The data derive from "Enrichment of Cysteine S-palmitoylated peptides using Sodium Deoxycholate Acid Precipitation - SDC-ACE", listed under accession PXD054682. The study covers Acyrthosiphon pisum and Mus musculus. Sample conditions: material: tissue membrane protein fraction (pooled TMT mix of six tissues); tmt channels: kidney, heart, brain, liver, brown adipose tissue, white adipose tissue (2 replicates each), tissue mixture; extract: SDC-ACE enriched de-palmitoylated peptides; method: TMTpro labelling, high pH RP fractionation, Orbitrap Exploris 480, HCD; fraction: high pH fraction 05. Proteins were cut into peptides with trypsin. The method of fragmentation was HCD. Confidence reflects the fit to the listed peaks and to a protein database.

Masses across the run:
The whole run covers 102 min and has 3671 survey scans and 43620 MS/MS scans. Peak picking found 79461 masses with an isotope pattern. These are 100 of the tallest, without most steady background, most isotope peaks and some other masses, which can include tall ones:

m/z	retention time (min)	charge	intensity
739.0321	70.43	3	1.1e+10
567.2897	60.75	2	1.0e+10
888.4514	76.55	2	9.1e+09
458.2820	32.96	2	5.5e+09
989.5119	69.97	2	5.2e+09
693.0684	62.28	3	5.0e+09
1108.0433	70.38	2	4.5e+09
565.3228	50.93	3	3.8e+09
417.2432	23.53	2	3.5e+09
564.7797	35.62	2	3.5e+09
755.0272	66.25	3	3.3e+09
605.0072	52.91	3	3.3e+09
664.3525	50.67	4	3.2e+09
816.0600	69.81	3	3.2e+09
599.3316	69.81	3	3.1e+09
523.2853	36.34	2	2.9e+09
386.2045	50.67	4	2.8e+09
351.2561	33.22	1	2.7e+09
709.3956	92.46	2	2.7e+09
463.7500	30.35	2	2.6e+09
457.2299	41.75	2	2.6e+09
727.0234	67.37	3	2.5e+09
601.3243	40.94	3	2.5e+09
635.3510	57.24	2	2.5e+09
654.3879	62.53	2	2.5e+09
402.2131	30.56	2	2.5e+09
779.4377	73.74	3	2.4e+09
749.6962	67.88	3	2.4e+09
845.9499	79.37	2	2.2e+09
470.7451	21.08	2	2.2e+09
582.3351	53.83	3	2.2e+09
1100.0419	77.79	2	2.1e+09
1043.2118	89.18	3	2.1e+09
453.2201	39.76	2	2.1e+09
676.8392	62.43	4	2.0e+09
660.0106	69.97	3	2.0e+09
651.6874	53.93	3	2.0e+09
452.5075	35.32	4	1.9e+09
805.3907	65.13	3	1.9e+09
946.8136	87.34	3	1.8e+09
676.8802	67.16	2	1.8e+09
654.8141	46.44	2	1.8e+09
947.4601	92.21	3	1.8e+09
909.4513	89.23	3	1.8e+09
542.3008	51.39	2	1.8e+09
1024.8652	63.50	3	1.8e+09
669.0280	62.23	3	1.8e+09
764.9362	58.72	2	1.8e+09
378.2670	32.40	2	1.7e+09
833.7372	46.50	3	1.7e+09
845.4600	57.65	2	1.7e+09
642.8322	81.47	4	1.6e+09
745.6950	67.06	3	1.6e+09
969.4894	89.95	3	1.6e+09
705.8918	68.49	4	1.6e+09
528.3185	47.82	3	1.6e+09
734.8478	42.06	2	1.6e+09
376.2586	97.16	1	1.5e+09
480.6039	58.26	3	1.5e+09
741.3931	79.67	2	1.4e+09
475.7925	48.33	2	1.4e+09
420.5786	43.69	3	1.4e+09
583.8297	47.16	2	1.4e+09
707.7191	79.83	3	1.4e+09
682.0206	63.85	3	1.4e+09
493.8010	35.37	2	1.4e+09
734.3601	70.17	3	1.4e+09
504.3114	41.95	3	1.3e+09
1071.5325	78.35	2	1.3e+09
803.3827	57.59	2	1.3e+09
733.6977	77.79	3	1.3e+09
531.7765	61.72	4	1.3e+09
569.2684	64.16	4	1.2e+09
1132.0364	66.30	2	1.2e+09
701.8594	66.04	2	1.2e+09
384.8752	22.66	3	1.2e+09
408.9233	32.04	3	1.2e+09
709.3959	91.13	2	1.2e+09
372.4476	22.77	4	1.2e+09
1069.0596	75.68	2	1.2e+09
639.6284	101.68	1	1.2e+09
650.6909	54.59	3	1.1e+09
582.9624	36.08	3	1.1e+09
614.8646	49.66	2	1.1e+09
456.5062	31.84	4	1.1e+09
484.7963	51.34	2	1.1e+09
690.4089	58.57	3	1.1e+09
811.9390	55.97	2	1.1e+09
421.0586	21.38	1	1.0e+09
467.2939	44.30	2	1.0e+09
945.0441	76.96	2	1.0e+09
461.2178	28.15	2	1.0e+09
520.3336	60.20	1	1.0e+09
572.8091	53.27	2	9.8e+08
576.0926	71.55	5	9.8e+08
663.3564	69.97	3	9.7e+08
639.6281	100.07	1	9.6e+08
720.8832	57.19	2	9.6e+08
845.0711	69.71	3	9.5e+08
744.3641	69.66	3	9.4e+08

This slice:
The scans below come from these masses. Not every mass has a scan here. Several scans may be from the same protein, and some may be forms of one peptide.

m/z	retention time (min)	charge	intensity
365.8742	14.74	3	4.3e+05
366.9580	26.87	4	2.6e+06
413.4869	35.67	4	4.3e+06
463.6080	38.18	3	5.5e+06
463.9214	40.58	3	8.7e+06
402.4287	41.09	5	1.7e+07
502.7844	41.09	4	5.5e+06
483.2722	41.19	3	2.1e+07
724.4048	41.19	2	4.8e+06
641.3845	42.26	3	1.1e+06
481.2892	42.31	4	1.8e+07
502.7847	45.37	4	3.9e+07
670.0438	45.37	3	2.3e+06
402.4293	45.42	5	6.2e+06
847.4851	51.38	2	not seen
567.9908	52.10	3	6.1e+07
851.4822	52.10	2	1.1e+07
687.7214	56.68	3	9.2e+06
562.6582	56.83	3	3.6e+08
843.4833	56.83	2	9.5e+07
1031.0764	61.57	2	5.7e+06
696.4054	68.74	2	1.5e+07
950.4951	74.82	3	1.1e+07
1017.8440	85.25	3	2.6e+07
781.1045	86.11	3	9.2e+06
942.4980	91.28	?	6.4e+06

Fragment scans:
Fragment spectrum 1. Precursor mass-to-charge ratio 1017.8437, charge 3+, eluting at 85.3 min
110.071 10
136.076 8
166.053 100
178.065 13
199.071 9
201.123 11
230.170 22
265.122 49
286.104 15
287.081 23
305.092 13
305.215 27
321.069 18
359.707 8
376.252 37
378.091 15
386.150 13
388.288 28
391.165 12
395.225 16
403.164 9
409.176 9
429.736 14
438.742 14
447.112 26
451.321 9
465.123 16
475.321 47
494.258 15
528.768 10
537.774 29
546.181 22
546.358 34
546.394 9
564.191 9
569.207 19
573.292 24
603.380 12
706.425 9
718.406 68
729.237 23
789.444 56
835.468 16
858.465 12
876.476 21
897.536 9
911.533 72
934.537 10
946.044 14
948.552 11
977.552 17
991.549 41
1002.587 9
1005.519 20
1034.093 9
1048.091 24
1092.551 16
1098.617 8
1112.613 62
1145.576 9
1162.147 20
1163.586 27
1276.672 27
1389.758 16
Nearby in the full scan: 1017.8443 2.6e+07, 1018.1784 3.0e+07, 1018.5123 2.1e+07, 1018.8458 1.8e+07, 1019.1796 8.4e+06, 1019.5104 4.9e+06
Best hit: (+304.21)-AVAGDASESALLK(+304.21)C(+57.02)IEVC(+57.02)C(+57.02)GSVM(+15.99)
How sure: confident
Protein: Sodium/potassium-transporting ATPase subunit alpha-1 (Atp1a1, Q8VDN2)
Fragment matches:
166.053	y1
911.533	b13^2
718.406	b5
1112.613	b16^2
789.444	b6
265.122	y2
475.321	b2
991.549	b14^2
376.252	b1
546.358	b3
305.215	intact tag
1276.672	b11
1163.586	b10
1048.091	b15^2
287.081	int(C(+57.02)GS-18)
729.237	y6
876.476	b7
1005.519	b8
1162.147	b17^2
569.207	y5
321.069	int(C(+57.02)C(+57.02))
835.468	int(K(+304.21)C(+57.02)IE)
465.123	int(C(+57.02)C(+57.02)GS)
1389.758	b12
1092.551	b9
378.091	int(C(+57.02)C(+57.02)G)
305.092	int(C(+57.02)GS)
391.165	y4-18
858.465	b7-18
603.380	b4
201.123	y2-64
1145.576	b10-18
706.425	int(LK(+304.21)C(+57.02))
403.164	int(C(+57.02)IE)
409.176	y4
546.394	int(LK(+304.21))

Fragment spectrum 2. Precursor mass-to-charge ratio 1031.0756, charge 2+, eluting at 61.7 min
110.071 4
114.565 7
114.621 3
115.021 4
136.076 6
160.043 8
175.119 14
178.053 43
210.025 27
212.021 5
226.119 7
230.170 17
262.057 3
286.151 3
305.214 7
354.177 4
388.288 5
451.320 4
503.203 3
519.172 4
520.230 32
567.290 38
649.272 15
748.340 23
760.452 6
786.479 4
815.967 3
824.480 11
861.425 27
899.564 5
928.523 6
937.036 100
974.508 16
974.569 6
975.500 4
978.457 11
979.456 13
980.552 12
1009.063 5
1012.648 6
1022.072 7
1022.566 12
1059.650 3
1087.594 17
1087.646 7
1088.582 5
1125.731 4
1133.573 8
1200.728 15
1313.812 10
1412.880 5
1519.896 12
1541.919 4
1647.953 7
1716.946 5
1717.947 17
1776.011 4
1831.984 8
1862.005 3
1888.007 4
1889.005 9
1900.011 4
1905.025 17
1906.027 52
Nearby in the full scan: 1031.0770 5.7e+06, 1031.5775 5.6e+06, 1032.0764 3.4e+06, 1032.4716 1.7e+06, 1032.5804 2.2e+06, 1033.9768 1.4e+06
Best hit: TSPQQK(+304.21)LIIVEGC(+57.02)QR
How sure: confident
Protein: Sodium/potassium-transporting ATPase subunit alpha-1 (Atp1a1, Q8VDN2) (or a close relative)
Fragment matches:
937.036	y13^2
520.230	y4
861.425	y7
748.340	y6
1087.594	y9
974.508	y8
1200.728	b8
649.272	y5
175.119	y1
1022.566	precursor-17^2
980.552	y14^2
1519.896	y10
824.480	y11^2
1313.812	b9
1087.646	b7
226.119	int(PQ)
1647.953	y11
305.214	intact tag
1022.072	precursor-18^2
928.523	y13-17^2
1012.648	int(PQQK(+304.21)LI)
760.452	y10^2
899.564	int(PQQK(+304.21)L)
1412.880	b10
354.177	int(PQQ)
786.479	int(PQQK(+304.21))
1541.919	b11
1776.011	y12
815.967	y11-17^2
286.151	y2-17
1059.650	a7
503.203	y4-17

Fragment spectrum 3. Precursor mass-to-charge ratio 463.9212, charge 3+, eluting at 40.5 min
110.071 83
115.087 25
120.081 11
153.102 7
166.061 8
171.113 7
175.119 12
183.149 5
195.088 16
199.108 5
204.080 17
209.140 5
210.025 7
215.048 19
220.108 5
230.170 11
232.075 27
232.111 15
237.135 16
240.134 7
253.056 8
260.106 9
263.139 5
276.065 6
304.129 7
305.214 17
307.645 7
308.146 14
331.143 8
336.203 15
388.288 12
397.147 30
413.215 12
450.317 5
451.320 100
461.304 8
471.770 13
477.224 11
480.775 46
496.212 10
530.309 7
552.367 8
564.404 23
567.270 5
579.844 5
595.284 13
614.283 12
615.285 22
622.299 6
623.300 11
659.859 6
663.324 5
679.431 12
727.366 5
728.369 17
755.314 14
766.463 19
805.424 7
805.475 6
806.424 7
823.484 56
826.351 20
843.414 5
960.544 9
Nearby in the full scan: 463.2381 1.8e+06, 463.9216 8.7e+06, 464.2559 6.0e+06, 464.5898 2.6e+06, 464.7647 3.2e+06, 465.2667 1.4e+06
Best hit: AC(+57.02)VVHGSDLK(+304.21)
How sure: confident
Protein: Sodium/potassium-transporting ATPase subunit alpha-1 (Atp1a1, Q8VDN2) (or a close relative)
Fragment matches:
451.320	y1
110.071	Imm-H
823.484	y5
480.775	y6^2
397.147	int(HGSD)
232.075	b2
564.404	y2
826.351	b8
766.463	y4
305.214	intact tag
204.080	a2
237.135	int(VH)
195.088	int(HG)
232.111	int(C(+57.02)V-28)
336.203	int(VVH)
471.770	y6-18^2
679.431	y3
960.544	y6
260.106	int(C(+57.02)V)
331.143	b3
530.309	y7^2
805.475	y5-18
659.859	y9^2
579.844	y8^2
567.270	b5
209.140	int(VH-28)

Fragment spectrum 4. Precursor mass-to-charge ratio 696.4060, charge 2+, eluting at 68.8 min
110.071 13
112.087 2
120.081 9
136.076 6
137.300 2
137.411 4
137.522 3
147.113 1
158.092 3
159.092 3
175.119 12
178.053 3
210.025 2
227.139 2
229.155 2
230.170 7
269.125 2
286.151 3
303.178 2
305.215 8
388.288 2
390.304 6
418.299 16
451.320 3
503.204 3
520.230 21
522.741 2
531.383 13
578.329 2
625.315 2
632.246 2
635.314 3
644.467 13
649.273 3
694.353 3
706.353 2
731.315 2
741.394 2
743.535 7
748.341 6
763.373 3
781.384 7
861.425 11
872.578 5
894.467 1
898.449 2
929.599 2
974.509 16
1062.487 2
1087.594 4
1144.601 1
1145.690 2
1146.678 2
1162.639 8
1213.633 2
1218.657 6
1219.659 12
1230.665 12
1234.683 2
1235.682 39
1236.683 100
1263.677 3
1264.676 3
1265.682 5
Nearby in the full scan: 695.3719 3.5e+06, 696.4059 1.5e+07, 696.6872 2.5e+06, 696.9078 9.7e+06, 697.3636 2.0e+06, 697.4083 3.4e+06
Relative to scan 2, the neutral mass is about 669.34 Da lighter. Recurring here: that scan's y1, y4, y5, y6, y7 and y8. Moved by the same mass: that scan's b7 to 418.299 (b1 here), b8 to 531.383 (b2 here), b9 to 644.467 (b3 here), b10 to 743.535 (b4 here), b11 to 872.578 (b5 here).
Best hit: (+304.21)-LIIVEGC(+57.02)QR
How sure: confident
Protein: Sodium/potassium-transporting ATPase subunit alpha-1 (Atp1a1, Q8VDN2) (or a close relative)
Fragment matches:
520.230	y4
418.299	b1
974.509	y8
644.467	b3
531.383	b2
175.119	y1
861.425	y7
305.215	intact tag
743.535	b4
390.304	a1
748.341	y6
872.578	b5
649.273	y5
286.151	y2-17
158.092	y1-17
503.204	y4-17
929.599	b6
731.315	y6-17
112.087	Imm-R-17
303.178	y2
632.246	y5-17

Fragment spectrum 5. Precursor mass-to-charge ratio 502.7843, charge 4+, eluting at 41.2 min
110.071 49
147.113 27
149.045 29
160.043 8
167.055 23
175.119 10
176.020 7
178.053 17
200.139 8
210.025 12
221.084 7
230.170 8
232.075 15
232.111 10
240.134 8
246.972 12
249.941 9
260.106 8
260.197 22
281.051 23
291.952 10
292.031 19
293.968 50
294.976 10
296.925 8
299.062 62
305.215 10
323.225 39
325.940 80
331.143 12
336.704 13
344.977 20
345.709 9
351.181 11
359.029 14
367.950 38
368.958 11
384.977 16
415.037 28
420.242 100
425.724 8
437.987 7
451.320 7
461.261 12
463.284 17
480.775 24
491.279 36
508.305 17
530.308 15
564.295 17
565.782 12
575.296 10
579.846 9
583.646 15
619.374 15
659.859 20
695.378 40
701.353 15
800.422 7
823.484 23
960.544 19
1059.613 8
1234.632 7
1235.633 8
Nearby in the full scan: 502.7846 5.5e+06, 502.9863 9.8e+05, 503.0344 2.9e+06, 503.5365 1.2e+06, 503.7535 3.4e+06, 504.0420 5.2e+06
Against scan 3, this peptide measures about 618.37 Da heavier. Shared peaks include that scan's y1, y5, y6, y6^2, y7^2, y8^2 and y9^2.
Best hit: DAK(+304.21)AC(+57.02)VVHGSDLK(+304.21)
How sure: confident
Protein: Sodium/potassium-transporting ATPase subunit alpha-1 (Atp1a1, Q8VDN2)
Fragment matches:
110.071	Imm-H
695.378	y10^2
480.775	y6^2
823.484	y5
659.859	y9^2
960.544	y6
619.374	b3
530.308	y7^2
336.704	b4-18^2
331.143	int(AC(+57.02)V)
305.215	intact tag
579.846	y8^2
345.709	b4^2
425.724	b5^2
1059.613	y7
451.320	y1

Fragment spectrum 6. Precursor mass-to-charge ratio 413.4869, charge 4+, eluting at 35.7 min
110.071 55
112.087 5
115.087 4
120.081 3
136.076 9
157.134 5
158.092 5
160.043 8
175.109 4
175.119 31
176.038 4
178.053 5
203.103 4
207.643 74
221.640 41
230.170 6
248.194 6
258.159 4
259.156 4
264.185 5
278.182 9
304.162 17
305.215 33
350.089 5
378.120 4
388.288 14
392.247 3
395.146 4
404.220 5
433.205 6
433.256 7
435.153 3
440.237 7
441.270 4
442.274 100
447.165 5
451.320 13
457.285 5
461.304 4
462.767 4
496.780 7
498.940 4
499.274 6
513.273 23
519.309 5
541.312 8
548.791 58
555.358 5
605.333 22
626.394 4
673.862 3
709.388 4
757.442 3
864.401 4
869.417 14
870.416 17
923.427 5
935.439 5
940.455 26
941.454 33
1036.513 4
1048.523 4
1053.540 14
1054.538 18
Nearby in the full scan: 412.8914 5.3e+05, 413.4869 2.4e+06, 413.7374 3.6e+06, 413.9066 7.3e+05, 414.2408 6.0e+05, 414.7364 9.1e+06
Best hit: (+304.21)-HLAC(+57.02)K(+304.21)EER
How sure: confident
Protein: Protein kinase C and casein kinase substrate in neurons protein 1 (Pacsin1, Q61644)
Fragment matches:
442.274	b1
548.791	y6^2
110.071	Imm-H
221.640	b1^2
305.215	intact tag
175.119	y1
513.273	y5^2
605.333	y7^2
304.162	y2
278.182	b2^2
433.256	y4^2
433.205	y3
112.087	Imm-R-17
158.092	y1-17
555.358	b2
626.394	b3

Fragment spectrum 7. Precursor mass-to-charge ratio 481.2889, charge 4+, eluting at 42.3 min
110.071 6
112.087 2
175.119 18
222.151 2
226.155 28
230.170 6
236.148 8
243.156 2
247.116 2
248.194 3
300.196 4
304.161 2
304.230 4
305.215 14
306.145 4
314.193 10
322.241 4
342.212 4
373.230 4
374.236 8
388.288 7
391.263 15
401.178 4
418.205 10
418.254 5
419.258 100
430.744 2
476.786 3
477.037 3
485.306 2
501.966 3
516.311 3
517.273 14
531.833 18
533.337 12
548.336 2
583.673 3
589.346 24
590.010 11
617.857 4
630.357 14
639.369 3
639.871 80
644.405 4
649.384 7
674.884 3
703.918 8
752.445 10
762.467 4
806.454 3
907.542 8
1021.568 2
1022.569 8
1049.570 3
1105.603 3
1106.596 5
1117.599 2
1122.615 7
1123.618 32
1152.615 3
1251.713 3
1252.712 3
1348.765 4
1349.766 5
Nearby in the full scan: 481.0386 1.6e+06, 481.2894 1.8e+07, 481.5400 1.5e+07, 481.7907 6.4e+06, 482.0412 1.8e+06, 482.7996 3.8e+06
Best hit: NPK(+304.21)TDK(+304.21)LVNER
How sure: confident
Protein: Sodium/potassium-transporting ATPase subunit alpha-1 (Atp1a1, Q8VDN2)
Fragment matches:
639.871	y8^2
589.346	y7^2
531.833	y6^2
175.119	y1
305.215	intact tag
517.273	y4
630.357	y5
314.193	b3-17^2
418.205	y3
649.384	int(K(+304.21)TD)
644.405	b3
762.467	int(TDK(+304.21)L)
401.178	y3-17
373.230	b4^2
477.037	precursor-17^4
476.786	precursor-18^4
304.161	y2
112.087	Imm-R-17
430.744	b5^2

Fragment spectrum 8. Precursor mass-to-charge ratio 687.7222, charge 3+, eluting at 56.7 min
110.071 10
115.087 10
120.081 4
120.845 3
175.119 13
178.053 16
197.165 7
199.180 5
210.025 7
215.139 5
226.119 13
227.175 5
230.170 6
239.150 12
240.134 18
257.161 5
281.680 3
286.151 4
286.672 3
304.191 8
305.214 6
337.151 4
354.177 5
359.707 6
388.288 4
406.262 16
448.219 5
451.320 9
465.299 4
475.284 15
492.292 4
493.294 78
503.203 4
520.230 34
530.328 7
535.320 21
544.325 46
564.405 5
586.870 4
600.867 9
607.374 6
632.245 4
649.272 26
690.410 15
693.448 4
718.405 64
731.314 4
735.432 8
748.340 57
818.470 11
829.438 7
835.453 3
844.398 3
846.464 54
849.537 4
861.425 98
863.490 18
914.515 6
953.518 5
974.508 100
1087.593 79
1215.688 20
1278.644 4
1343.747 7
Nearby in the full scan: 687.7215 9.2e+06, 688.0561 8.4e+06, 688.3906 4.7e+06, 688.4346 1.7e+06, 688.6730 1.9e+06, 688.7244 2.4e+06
Same neutral mass as scan 2, at another charge, but 5 min earlier. The peaks in common include scan 2's y1, y4, y5, y6, y7, y8 and y9.
Best hit: TSPQQK(+304.21)LIIVEGC(+57.02)QR
How sure: confident
Protein: Sodium/potassium-transporting ATPase subunit alpha-1 (Atp1a1, Q8VDN2) (or a close relative)
Fragment matches:
974.508	y8
861.425	y7
1087.593	y9
748.340	y6
544.325	b7^2
520.230	y4
649.272	y5
535.320	b7-18^2
226.119	int(PQ)
175.119	y1
600.867	b8^2
305.214	intact tag
354.177	int(PQQ)
227.175	int(LI)
199.180	int(LI-28)
503.203	y4-17
286.151	y2-17
632.245	y5-17
731.314	y6-17
844.398	y7-17

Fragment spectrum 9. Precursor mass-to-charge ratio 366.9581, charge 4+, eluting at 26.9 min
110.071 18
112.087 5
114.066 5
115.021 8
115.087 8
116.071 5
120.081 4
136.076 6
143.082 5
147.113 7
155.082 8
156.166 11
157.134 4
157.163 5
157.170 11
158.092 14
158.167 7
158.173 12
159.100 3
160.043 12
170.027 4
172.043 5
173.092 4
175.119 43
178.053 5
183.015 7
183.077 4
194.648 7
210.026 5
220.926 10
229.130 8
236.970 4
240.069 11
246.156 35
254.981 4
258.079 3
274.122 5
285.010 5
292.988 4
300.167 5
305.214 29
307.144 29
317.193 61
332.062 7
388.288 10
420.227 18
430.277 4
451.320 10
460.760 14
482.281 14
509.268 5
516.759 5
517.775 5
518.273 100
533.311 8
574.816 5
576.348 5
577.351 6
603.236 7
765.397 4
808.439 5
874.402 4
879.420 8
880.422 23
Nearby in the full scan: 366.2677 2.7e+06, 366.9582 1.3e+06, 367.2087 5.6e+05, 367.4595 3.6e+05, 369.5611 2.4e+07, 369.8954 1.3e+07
Best hit: K(+304.21)SREDDLAAR
How sure: tentative
Other candidates: (+304.21)-KSREDDLAAR (doubtful)
These differ only in where the modification sits.
Protein: Protein SERAC1 (Serac1, Q3U213)
Fragment matches for the first candidate:
518.273	b6^2
317.193	y3
175.119	y1
246.156	y2
305.214	intact tag
460.760	b5^2
158.092	y1-17
115.087	int(AA-28)
229.130	y2-17
509.268	b6-18^2
112.087	Imm-R-17
300.167	y3-17
143.082	int(AA)
516.759	y9^2
574.816	b7^2
430.277	y4
159.100	y3^2

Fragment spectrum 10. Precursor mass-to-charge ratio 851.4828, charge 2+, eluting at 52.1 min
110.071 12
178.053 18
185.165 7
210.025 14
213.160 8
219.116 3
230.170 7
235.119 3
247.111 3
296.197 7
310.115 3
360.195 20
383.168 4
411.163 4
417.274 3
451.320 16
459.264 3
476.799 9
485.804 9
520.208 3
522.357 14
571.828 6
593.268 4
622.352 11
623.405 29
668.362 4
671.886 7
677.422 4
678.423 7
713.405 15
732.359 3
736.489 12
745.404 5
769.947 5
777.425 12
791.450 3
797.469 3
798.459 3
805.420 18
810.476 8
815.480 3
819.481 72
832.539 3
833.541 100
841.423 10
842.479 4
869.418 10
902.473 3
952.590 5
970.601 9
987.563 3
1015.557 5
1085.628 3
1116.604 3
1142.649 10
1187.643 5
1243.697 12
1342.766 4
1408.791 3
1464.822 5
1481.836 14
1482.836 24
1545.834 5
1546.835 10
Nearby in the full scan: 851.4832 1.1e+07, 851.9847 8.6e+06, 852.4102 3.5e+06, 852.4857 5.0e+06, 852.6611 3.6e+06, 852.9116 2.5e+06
Best hit: VIM(+15.99)VTGDHPITAK(+304.21)
How sure: confident
Protein: Sodium/potassium-transporting ATPase subunit alpha-1 (Atp1a1, Q8VDN2) (or a close relative)
Fragment matches:
833.541	y5
819.481	precursor-64^2
623.405	y3
360.195	b3
805.420	b8-64
451.320	y1
713.405	y11-64^2
522.357	y2
110.071	Imm-H
1243.697	y9
736.489	y4
622.352	y9^2
869.418	b8
1142.649	y8
841.423	a8
970.601	y6
476.799	y6-18^2
485.804	y6^2
213.160	b2
185.165	a2
296.197	b3-64
671.886	y10^2
571.828	y8^2
745.404	y11^2
1015.557	b10-64
952.590	y6-18
1187.643	b12-64
668.362	b7-64
1342.766	y10
411.163	int(TGDH)
842.479	precursor-18^2
732.359	b7
247.111	int(M(+15.99)V)
310.115	int(GDH)
459.264	b4
902.473	b9-64
219.116	int(M(+15.99)V-28)
235.119	int(HP)
1116.604	b11-64
1085.628	y7

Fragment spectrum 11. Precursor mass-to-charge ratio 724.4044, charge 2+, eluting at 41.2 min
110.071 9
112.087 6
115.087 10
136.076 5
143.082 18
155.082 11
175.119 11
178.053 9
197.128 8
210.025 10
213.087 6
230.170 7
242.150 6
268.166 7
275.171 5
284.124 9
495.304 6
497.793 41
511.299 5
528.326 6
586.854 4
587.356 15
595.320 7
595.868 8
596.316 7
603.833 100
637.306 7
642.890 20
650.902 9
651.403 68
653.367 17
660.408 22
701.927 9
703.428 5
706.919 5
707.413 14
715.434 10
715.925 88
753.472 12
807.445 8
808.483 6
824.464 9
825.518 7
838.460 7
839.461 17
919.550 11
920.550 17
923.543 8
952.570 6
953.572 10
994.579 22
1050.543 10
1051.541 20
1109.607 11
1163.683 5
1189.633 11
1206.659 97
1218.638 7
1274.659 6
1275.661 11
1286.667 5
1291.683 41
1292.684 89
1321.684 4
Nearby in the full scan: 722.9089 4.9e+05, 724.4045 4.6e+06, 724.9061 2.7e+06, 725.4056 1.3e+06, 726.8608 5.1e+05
Best hit: AAVPDAVGK(+304.21)C(+57.02)R
How sure: confident
Protein: Sodium/potassium-transporting ATPase subunit alpha-1 (Atp1a1, Q8VDN2) (or a close relative)
Fragment matches:
603.833	y8^2
1206.659	y8
497.793	y6^2
994.579	y6
143.082	b2
653.367	y9^2
1189.633	y8-17
175.119	y1
1109.607	y7
115.087	a2
284.124	int(PDA)
923.543	y5
807.445	y4-17
595.320	y8-17^2
268.166	int(AVP)
242.150	b3
112.087	Imm-R-17

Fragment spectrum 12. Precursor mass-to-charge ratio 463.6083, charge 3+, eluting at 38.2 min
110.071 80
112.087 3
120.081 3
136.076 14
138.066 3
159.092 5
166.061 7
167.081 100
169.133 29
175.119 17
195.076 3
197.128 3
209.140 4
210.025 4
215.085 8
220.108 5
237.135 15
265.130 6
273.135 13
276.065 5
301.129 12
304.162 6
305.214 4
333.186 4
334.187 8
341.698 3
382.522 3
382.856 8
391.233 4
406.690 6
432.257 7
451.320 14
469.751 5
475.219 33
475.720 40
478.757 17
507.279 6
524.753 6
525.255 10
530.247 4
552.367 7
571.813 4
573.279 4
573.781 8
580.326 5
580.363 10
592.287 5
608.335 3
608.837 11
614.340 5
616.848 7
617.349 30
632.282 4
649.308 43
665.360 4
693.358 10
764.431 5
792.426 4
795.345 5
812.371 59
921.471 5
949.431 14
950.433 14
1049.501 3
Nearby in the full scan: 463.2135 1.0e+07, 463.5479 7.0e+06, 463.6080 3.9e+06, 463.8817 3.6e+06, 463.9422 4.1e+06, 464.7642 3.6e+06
Best hit: RRPGGWVEK(+304.21)
How sure: leaning
Protein: Sodium/potassium-transporting ATPase subunit alpha-1 (Atp1a1, Q8VDN2), if the peptide is right
Fragment matches:
451.320	y1
693.358	b6-17
580.363	y2
616.848	y8^2
507.279	b5-17
921.471	b8-17
469.751	b8^2
159.092	Imm-W
305.214	intact tag
792.426	b7-17
608.335	y8-17^2
112.087	Imm-R-17

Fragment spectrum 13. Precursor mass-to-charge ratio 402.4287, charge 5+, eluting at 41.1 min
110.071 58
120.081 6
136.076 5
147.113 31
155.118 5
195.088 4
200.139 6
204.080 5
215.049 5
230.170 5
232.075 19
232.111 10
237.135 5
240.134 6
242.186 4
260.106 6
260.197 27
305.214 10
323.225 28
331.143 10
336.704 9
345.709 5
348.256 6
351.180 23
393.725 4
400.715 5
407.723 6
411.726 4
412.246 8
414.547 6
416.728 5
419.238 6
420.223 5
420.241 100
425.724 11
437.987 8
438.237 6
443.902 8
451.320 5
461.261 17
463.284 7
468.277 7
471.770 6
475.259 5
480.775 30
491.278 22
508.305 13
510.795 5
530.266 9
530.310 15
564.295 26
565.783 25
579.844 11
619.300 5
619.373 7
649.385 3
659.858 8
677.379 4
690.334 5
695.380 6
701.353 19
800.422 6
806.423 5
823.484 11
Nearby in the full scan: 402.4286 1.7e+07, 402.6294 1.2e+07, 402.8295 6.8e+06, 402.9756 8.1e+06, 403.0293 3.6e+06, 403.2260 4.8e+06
The same neutral mass as scan 5, at another charge and at about the same time. Recurring here: that scan's b5^2, y1, y5, y6^2, y7^2, y8^2, y9^2 and y10^2.
Best hit: DAK(+304.21)AC(+57.02)VVHGSDLK(+304.21)
How sure: confident
Protein: Sodium/potassium-transporting ATPase subunit alpha-1 (Atp1a1, Q8VDN2)
Fragment matches:
110.071	Imm-H
480.775	y6^2
530.310	y7^2
425.724	b5^2
823.484	y5
579.844	y8^2
331.143	int(AC(+57.02)V)
305.214	intact tag
336.704	b4-18^2
412.246	y5^2
659.858	y9^2
443.902	b10^3
619.373	b3
471.770	y6-18^2
695.380	y10^2
345.709	b4^2
451.320	y1
475.259	b6^2

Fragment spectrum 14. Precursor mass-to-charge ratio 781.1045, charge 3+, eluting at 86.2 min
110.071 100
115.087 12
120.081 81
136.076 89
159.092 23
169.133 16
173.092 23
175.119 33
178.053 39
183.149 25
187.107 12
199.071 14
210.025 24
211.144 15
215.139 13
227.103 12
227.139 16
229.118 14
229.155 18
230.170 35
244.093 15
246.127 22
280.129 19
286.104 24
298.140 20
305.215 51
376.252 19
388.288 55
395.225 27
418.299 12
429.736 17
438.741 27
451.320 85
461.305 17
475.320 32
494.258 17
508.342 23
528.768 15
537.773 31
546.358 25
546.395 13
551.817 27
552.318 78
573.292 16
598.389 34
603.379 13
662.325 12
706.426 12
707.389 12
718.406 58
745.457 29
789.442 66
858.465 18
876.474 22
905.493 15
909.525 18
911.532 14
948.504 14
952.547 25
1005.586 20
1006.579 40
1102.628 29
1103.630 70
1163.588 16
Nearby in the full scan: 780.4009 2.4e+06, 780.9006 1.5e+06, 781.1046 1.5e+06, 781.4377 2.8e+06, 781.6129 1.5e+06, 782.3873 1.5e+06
Compared with scan 1, this peptide measures about 710.22 Da lighter. Shared peaks include that scan's b2, b3, b4, b5, b6, b7, b10 and b13^2.
Best hit: (+304.21)-AVAGDASESALLK(+304.21)C(+57.02)IEV
How sure: confident
Protein: Sodium/potassium-transporting ATPase subunit alpha-1 (Atp1a1, Q8VDN2)
Fragment matches:
789.442	b6
718.406	b5
305.215	intact tag
475.320	b2
952.547	y5
546.358	b3
876.474	b7
376.252	b1
858.465	b7-18
1163.588	b10
911.532	b13^2
229.118	y2-18
603.379	b4

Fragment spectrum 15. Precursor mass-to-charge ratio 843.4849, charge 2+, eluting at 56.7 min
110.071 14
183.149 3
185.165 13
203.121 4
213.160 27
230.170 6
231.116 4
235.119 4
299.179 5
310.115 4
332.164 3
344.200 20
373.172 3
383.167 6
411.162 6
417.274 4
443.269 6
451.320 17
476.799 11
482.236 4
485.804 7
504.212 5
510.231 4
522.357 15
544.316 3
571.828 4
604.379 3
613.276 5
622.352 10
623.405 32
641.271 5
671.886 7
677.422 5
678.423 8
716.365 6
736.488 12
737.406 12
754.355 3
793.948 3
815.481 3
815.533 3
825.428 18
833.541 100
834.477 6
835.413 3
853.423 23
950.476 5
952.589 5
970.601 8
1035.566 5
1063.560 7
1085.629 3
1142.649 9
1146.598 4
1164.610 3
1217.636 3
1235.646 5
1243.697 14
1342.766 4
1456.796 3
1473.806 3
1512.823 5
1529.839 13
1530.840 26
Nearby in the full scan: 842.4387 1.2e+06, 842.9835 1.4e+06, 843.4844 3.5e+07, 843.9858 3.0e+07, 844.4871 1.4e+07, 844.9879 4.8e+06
Against scan 10, the neutral mass is about 16.00 Da lighter. The peaks in common include scan 10's y6^2, y7, y8, y8^2, y9, y9^2, y10 and y10^2. Moved by the same mass, divided by the ion's charge: that scan's b3 to 344.200, b4 to 443.269, b7 to 716.365, b8 to 853.423, y11^2 to 737.406.
Best hit: VIMVTGDHPITAK(+304.21)
How sure: confident
Protein: Sodium/potassium-transporting ATPase subunit alpha-1 (Atp1a1, Q8VDN2) (or a close relative)
Fragment matches:
833.541	y5
623.405	y3
213.160	b2
853.423	b8
344.200	b3
825.428	a8
451.320	y1
522.357	y2
110.071	Imm-H
1243.697	y9
185.165	a2
736.488	y4
737.406	y11^2
476.799	y6-18^2
622.352	y9^2
1142.649	y8
970.601	y6
671.886	y10^2
485.804	y6^2
1063.560	b10
834.477	precursor-18^2
411.162	int(TGDH)
716.365	b7
443.269	b4
1035.566	a10
952.589	y6-18
950.476	b9
1235.646	b12
571.828	y8^2
310.115	int(GDH)
203.121	int(MV-28)
1146.598	b11-18
1342.766	y10
231.116	int(MV)
235.119	int(HP)
793.948	y12^2
1164.610	b11
332.164	int(MVT)
544.316	b5
815.533	y5-18
1473.806	y11
373.172	int(VTGD)
1085.629	y7
1217.636	b12-18
835.413	b8-18

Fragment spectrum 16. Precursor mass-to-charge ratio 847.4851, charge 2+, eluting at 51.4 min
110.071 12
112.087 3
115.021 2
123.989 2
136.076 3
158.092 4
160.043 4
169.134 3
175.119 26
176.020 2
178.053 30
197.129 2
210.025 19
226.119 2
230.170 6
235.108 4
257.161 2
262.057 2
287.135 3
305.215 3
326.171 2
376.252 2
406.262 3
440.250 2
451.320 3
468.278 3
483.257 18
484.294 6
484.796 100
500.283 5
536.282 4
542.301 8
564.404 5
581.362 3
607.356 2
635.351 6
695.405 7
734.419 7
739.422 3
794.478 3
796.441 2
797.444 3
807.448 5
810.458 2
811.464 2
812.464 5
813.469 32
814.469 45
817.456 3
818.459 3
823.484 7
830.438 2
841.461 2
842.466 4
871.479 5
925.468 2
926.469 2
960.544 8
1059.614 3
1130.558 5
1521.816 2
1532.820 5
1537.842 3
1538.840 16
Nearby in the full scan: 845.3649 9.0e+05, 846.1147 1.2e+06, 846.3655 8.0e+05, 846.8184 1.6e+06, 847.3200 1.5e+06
Relative to scan 3, this peptide measures about 304.21 Da heavier. The peaks in common include scan 3's y1, y2, y5 and y6. Shifted by that mass: that scan's b2 to 536.282, b3 to 635.351, b5 to 871.479, b8 to 1130.558.
Best hit: (+304.21)-AC(+57.02)VVHGSDLK(+304.21)
How sure: fairly confident
Protein: Sodium/potassium-transporting ATPase subunit alpha-1 (Atp1a1, Q8VDN2) (or a close relative)
Fragment matches:
110.071	Imm-H
960.544	y6
823.484	y5
734.419	b4
635.351	b3
564.404	y2
871.479	b5
1130.558	b8
536.282	b2
451.320	y1
305.215	intact tag
1059.614	y7
376.252	b1
607.356	a3

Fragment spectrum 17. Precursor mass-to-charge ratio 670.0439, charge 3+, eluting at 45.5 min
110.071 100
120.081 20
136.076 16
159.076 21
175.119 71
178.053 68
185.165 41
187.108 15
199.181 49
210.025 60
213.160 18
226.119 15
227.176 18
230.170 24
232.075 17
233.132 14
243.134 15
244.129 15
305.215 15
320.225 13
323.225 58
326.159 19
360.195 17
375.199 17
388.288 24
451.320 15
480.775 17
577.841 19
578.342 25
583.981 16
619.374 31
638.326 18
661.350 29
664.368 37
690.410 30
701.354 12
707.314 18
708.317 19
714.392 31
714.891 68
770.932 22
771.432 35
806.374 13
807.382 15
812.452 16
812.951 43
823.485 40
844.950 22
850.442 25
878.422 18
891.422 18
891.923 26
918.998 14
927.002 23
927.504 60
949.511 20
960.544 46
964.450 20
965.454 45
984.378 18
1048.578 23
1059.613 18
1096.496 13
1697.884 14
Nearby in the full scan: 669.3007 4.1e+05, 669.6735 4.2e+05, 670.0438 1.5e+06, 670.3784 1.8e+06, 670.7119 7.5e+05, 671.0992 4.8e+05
Same neutral mass as scan 5, in a different charge state, but 4 min later. The peaks in common include that scan's b3, y1, y5, y6, y6^2 and y7.
Best hit: DAK(+304.21)AC(+57.02)VVHGSDLK(+304.21)
How sure: confident
Protein: Sodium/potassium-transporting ATPase subunit alpha-1 (Atp1a1, Q8VDN2)
Fragment matches:
110.071	Imm-H
960.544	y6
823.485	y5
664.368	precursor-17^3
619.374	b3
690.410	b4
850.442	b5
1048.578	b7
159.076	a2
949.511	b6
1059.613	y7
480.775	y6^2
305.215	intact tag
451.320	y1

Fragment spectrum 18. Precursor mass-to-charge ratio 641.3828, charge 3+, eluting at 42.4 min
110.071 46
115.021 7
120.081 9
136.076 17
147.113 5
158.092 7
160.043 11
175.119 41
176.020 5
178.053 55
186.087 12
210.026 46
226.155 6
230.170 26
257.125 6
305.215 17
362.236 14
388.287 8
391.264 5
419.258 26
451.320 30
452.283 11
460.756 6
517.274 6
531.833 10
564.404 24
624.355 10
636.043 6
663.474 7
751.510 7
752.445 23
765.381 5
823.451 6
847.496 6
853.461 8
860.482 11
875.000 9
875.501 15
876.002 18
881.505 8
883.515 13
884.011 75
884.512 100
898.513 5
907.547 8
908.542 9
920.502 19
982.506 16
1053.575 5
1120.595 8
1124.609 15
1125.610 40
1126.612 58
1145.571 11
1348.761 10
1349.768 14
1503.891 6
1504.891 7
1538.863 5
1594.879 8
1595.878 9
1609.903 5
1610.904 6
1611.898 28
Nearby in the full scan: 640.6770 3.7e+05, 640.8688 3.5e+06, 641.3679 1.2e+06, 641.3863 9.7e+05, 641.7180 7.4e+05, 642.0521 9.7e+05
Same neutral mass as scan 7, in a different charge state and at about the same time. Recurring here: scan 7's y1, y4 and y6^2.
Best hit: NPK(+304.21)TDK(+304.21)LVNER
How sure: tentative
Protein: Sodium/potassium-transporting ATPase subunit alpha-1 (Atp1a1, Q8VDN2), if the peptide is right
Fragment matches:
175.119	y1
305.215	intact tag
860.482	b5
531.833	y6^2
158.092	y1-17
517.274	y4
847.496	y9-17^2

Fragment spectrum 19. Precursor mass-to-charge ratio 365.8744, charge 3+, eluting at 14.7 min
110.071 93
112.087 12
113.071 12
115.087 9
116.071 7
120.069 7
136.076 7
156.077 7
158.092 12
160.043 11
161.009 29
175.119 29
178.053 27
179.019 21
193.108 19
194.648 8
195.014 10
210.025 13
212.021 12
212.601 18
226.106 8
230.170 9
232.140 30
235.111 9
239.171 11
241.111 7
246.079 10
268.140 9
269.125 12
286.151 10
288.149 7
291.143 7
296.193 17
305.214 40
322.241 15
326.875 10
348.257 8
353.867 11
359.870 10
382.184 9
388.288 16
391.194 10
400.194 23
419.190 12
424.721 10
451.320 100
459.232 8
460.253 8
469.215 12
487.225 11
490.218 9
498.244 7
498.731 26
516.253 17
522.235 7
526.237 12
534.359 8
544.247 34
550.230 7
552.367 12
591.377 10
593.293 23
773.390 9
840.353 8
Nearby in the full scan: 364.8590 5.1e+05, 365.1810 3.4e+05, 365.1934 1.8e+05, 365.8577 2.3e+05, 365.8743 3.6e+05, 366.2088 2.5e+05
Best hit: ERNSGTK(+304.21)
How sure: confident
Protein: NADH dehydrogenase [ubiquinone] flavoprotein 1, mitochondrial (Ndufv1, Q91YT0)
Fragment matches:
451.320	y1
305.214	intact tag
544.247	b5
400.194	b3
516.253	a5
296.193	y3-18^2
269.125	b2-17
112.087	Imm-R-17
526.237	b5-18
469.215	b4-18
552.367	y2
487.225	b4
359.870	precursor-18^3
591.377	y3-18
286.151	b2
268.140	b2-18
235.111	b4-18^2
382.184	b3-18
459.232	a4
534.359	y2-18

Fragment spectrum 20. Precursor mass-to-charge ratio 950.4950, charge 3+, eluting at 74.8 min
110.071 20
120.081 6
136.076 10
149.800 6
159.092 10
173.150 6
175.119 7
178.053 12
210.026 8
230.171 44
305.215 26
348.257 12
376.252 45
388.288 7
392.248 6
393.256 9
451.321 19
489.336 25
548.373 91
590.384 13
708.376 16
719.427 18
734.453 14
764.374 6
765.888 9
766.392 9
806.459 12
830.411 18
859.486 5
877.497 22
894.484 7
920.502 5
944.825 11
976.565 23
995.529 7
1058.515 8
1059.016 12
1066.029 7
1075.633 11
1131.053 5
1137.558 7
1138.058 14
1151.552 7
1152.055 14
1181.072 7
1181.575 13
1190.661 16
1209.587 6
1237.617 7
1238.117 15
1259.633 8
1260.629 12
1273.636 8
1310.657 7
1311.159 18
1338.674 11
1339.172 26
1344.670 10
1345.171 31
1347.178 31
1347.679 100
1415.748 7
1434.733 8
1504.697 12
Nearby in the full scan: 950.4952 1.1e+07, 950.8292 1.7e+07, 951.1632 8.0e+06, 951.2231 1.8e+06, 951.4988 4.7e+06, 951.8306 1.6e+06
Best hit: (+304.21)-ALTESAVVDEDRYTTC(+57.02)WPK(+304.21)
How sure: confident
Protein: Protein SERAC1 (Serac1, Q3U213)
Fragment matches:
548.373	y2
376.252	b1
305.215	intact tag
489.336	b2
976.565	b7
877.497	b6
451.321	y1
719.427	b4
830.411	y10^2
1190.661	b9
708.376	y8^2
1238.117	y18^2 M+1
734.453	y3
1152.055	b17^2 M+1
1181.575	y17^2 M+1
590.384	b3
1260.629	y7 M+1
806.459	b5
348.257	a1
1059.016	b16^2 M+1
944.825	precursor-17^3
1075.633	b8
136.076	Imm-Y
159.092	Imm-W
766.392	y9^2 M+1
765.888	y9^2
1058.515	b16^2
1259.633	y7
1434.733	b11
894.484	y4
1151.552	b17^2
1415.748	y8
1237.617	y18^2
1066.029	y15^2
1181.072	y17^2
995.529	y5
859.486	b6-18

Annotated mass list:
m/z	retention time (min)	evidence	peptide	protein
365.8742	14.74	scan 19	ERNSGTK(+304.21)	Ndufv1
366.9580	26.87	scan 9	K(+304.21)SREDDLAAR (site uncertain)	Serac1
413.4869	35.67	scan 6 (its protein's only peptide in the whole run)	(+304.21)-HLAC(+57.02)K(+304.21)EER	Pacsin1 (rests on one peptide)
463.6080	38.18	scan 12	RRPGGWVEK(+304.21) (uncertain)	Atp1a1, if the peptide is right
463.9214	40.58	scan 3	AC(+57.02)VVHGSDLK(+304.21)	Atp1a1 (or a close relative)
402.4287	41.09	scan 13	DAK(+304.21)AC(+57.02)VVHGSDLK(+304.21)	Atp1a1
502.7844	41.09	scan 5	DAK(+304.21)AC(+57.02)VVHGSDLK(+304.21)	Atp1a1
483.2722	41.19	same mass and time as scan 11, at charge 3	AAVPDAVGK(+304.21)C(+57.02)R	Atp1a1 (or a close relative)
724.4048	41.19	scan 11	AAVPDAVGK(+304.21)C(+57.02)R	Atp1a1 (or a close relative)
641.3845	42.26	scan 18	NPK(+304.21)TDK(+304.21)LVNER (uncertain)	Atp1a1, if the peptide is right
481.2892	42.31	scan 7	NPK(+304.21)TDK(+304.21)LVNER	Atp1a1
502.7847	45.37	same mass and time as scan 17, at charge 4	DAK(+304.21)AC(+57.02)VVHGSDLK(+304.21)	Atp1a1
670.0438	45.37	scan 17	DAK(+304.21)AC(+57.02)VVHGSDLK(+304.21)	Atp1a1
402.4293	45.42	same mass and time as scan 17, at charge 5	DAK(+304.21)AC(+57.02)VVHGSDLK(+304.21)	Atp1a1
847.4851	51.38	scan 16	(+304.21)-AC(+57.02)VVHGSDLK(+304.21)	Atp1a1 (or a close relative)
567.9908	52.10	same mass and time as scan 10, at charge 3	VIM(+15.99)VTGDHPITAK(+304.21)	Atp1a1 (or a close relative)
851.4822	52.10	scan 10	VIM(+15.99)VTGDHPITAK(+304.21)	Atp1a1 (or a close relative)
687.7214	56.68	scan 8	TSPQQK(+304.21)LIIVEGC(+57.02)QR	Atp1a1 (or a close relative)
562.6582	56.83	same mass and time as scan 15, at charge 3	VIMVTGDHPITAK(+304.21)	Atp1a1 (or a close relative)
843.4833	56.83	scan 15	VIMVTGDHPITAK(+304.21)	Atp1a1 (or a close relative)
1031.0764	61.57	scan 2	TSPQQK(+304.21)LIIVEGC(+57.02)QR	Atp1a1 (or a close relative)
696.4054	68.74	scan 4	(+304.21)-LIIVEGC(+57.02)QR	Atp1a1 (or a close relative)
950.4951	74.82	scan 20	(+304.21)-ALTESAVVDEDRYTTC(+57.02)WPK(+304.21)	Serac1
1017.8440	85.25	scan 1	(+304.21)-AVAGDASESALLK(+304.21)C(+57.02)IEVC(+57.02)C(+57.02)GSVM(+15.99)	Atp1a1
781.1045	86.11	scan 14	(+304.21)-AVAGDASESALLK(+304.21)C(+57.02)IEV	Atp1a1
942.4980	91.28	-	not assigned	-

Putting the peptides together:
- Scans 1, 2, 3, 4, 5, 7, 8, 10, 11, 13, 14, 15, 16 and 17: 9 peptides of Sodium/potassium-transporting ATPase subunit alpha-1 (Atp1a1, Q8VDN2). These scans cover residues 446-468, 597-607, 613-625, 659-671, 693-707 and 838-848 of its 1023 residues. 5 of the peptides could also come from a close relative. Scans 12 and 18 may belong here too.
- Scans 9 and 20: 2 peptides of Protein SERAC1 (Serac1, Q3U213). These scans cover residues 139-148 and 418-436 of its 654 residues.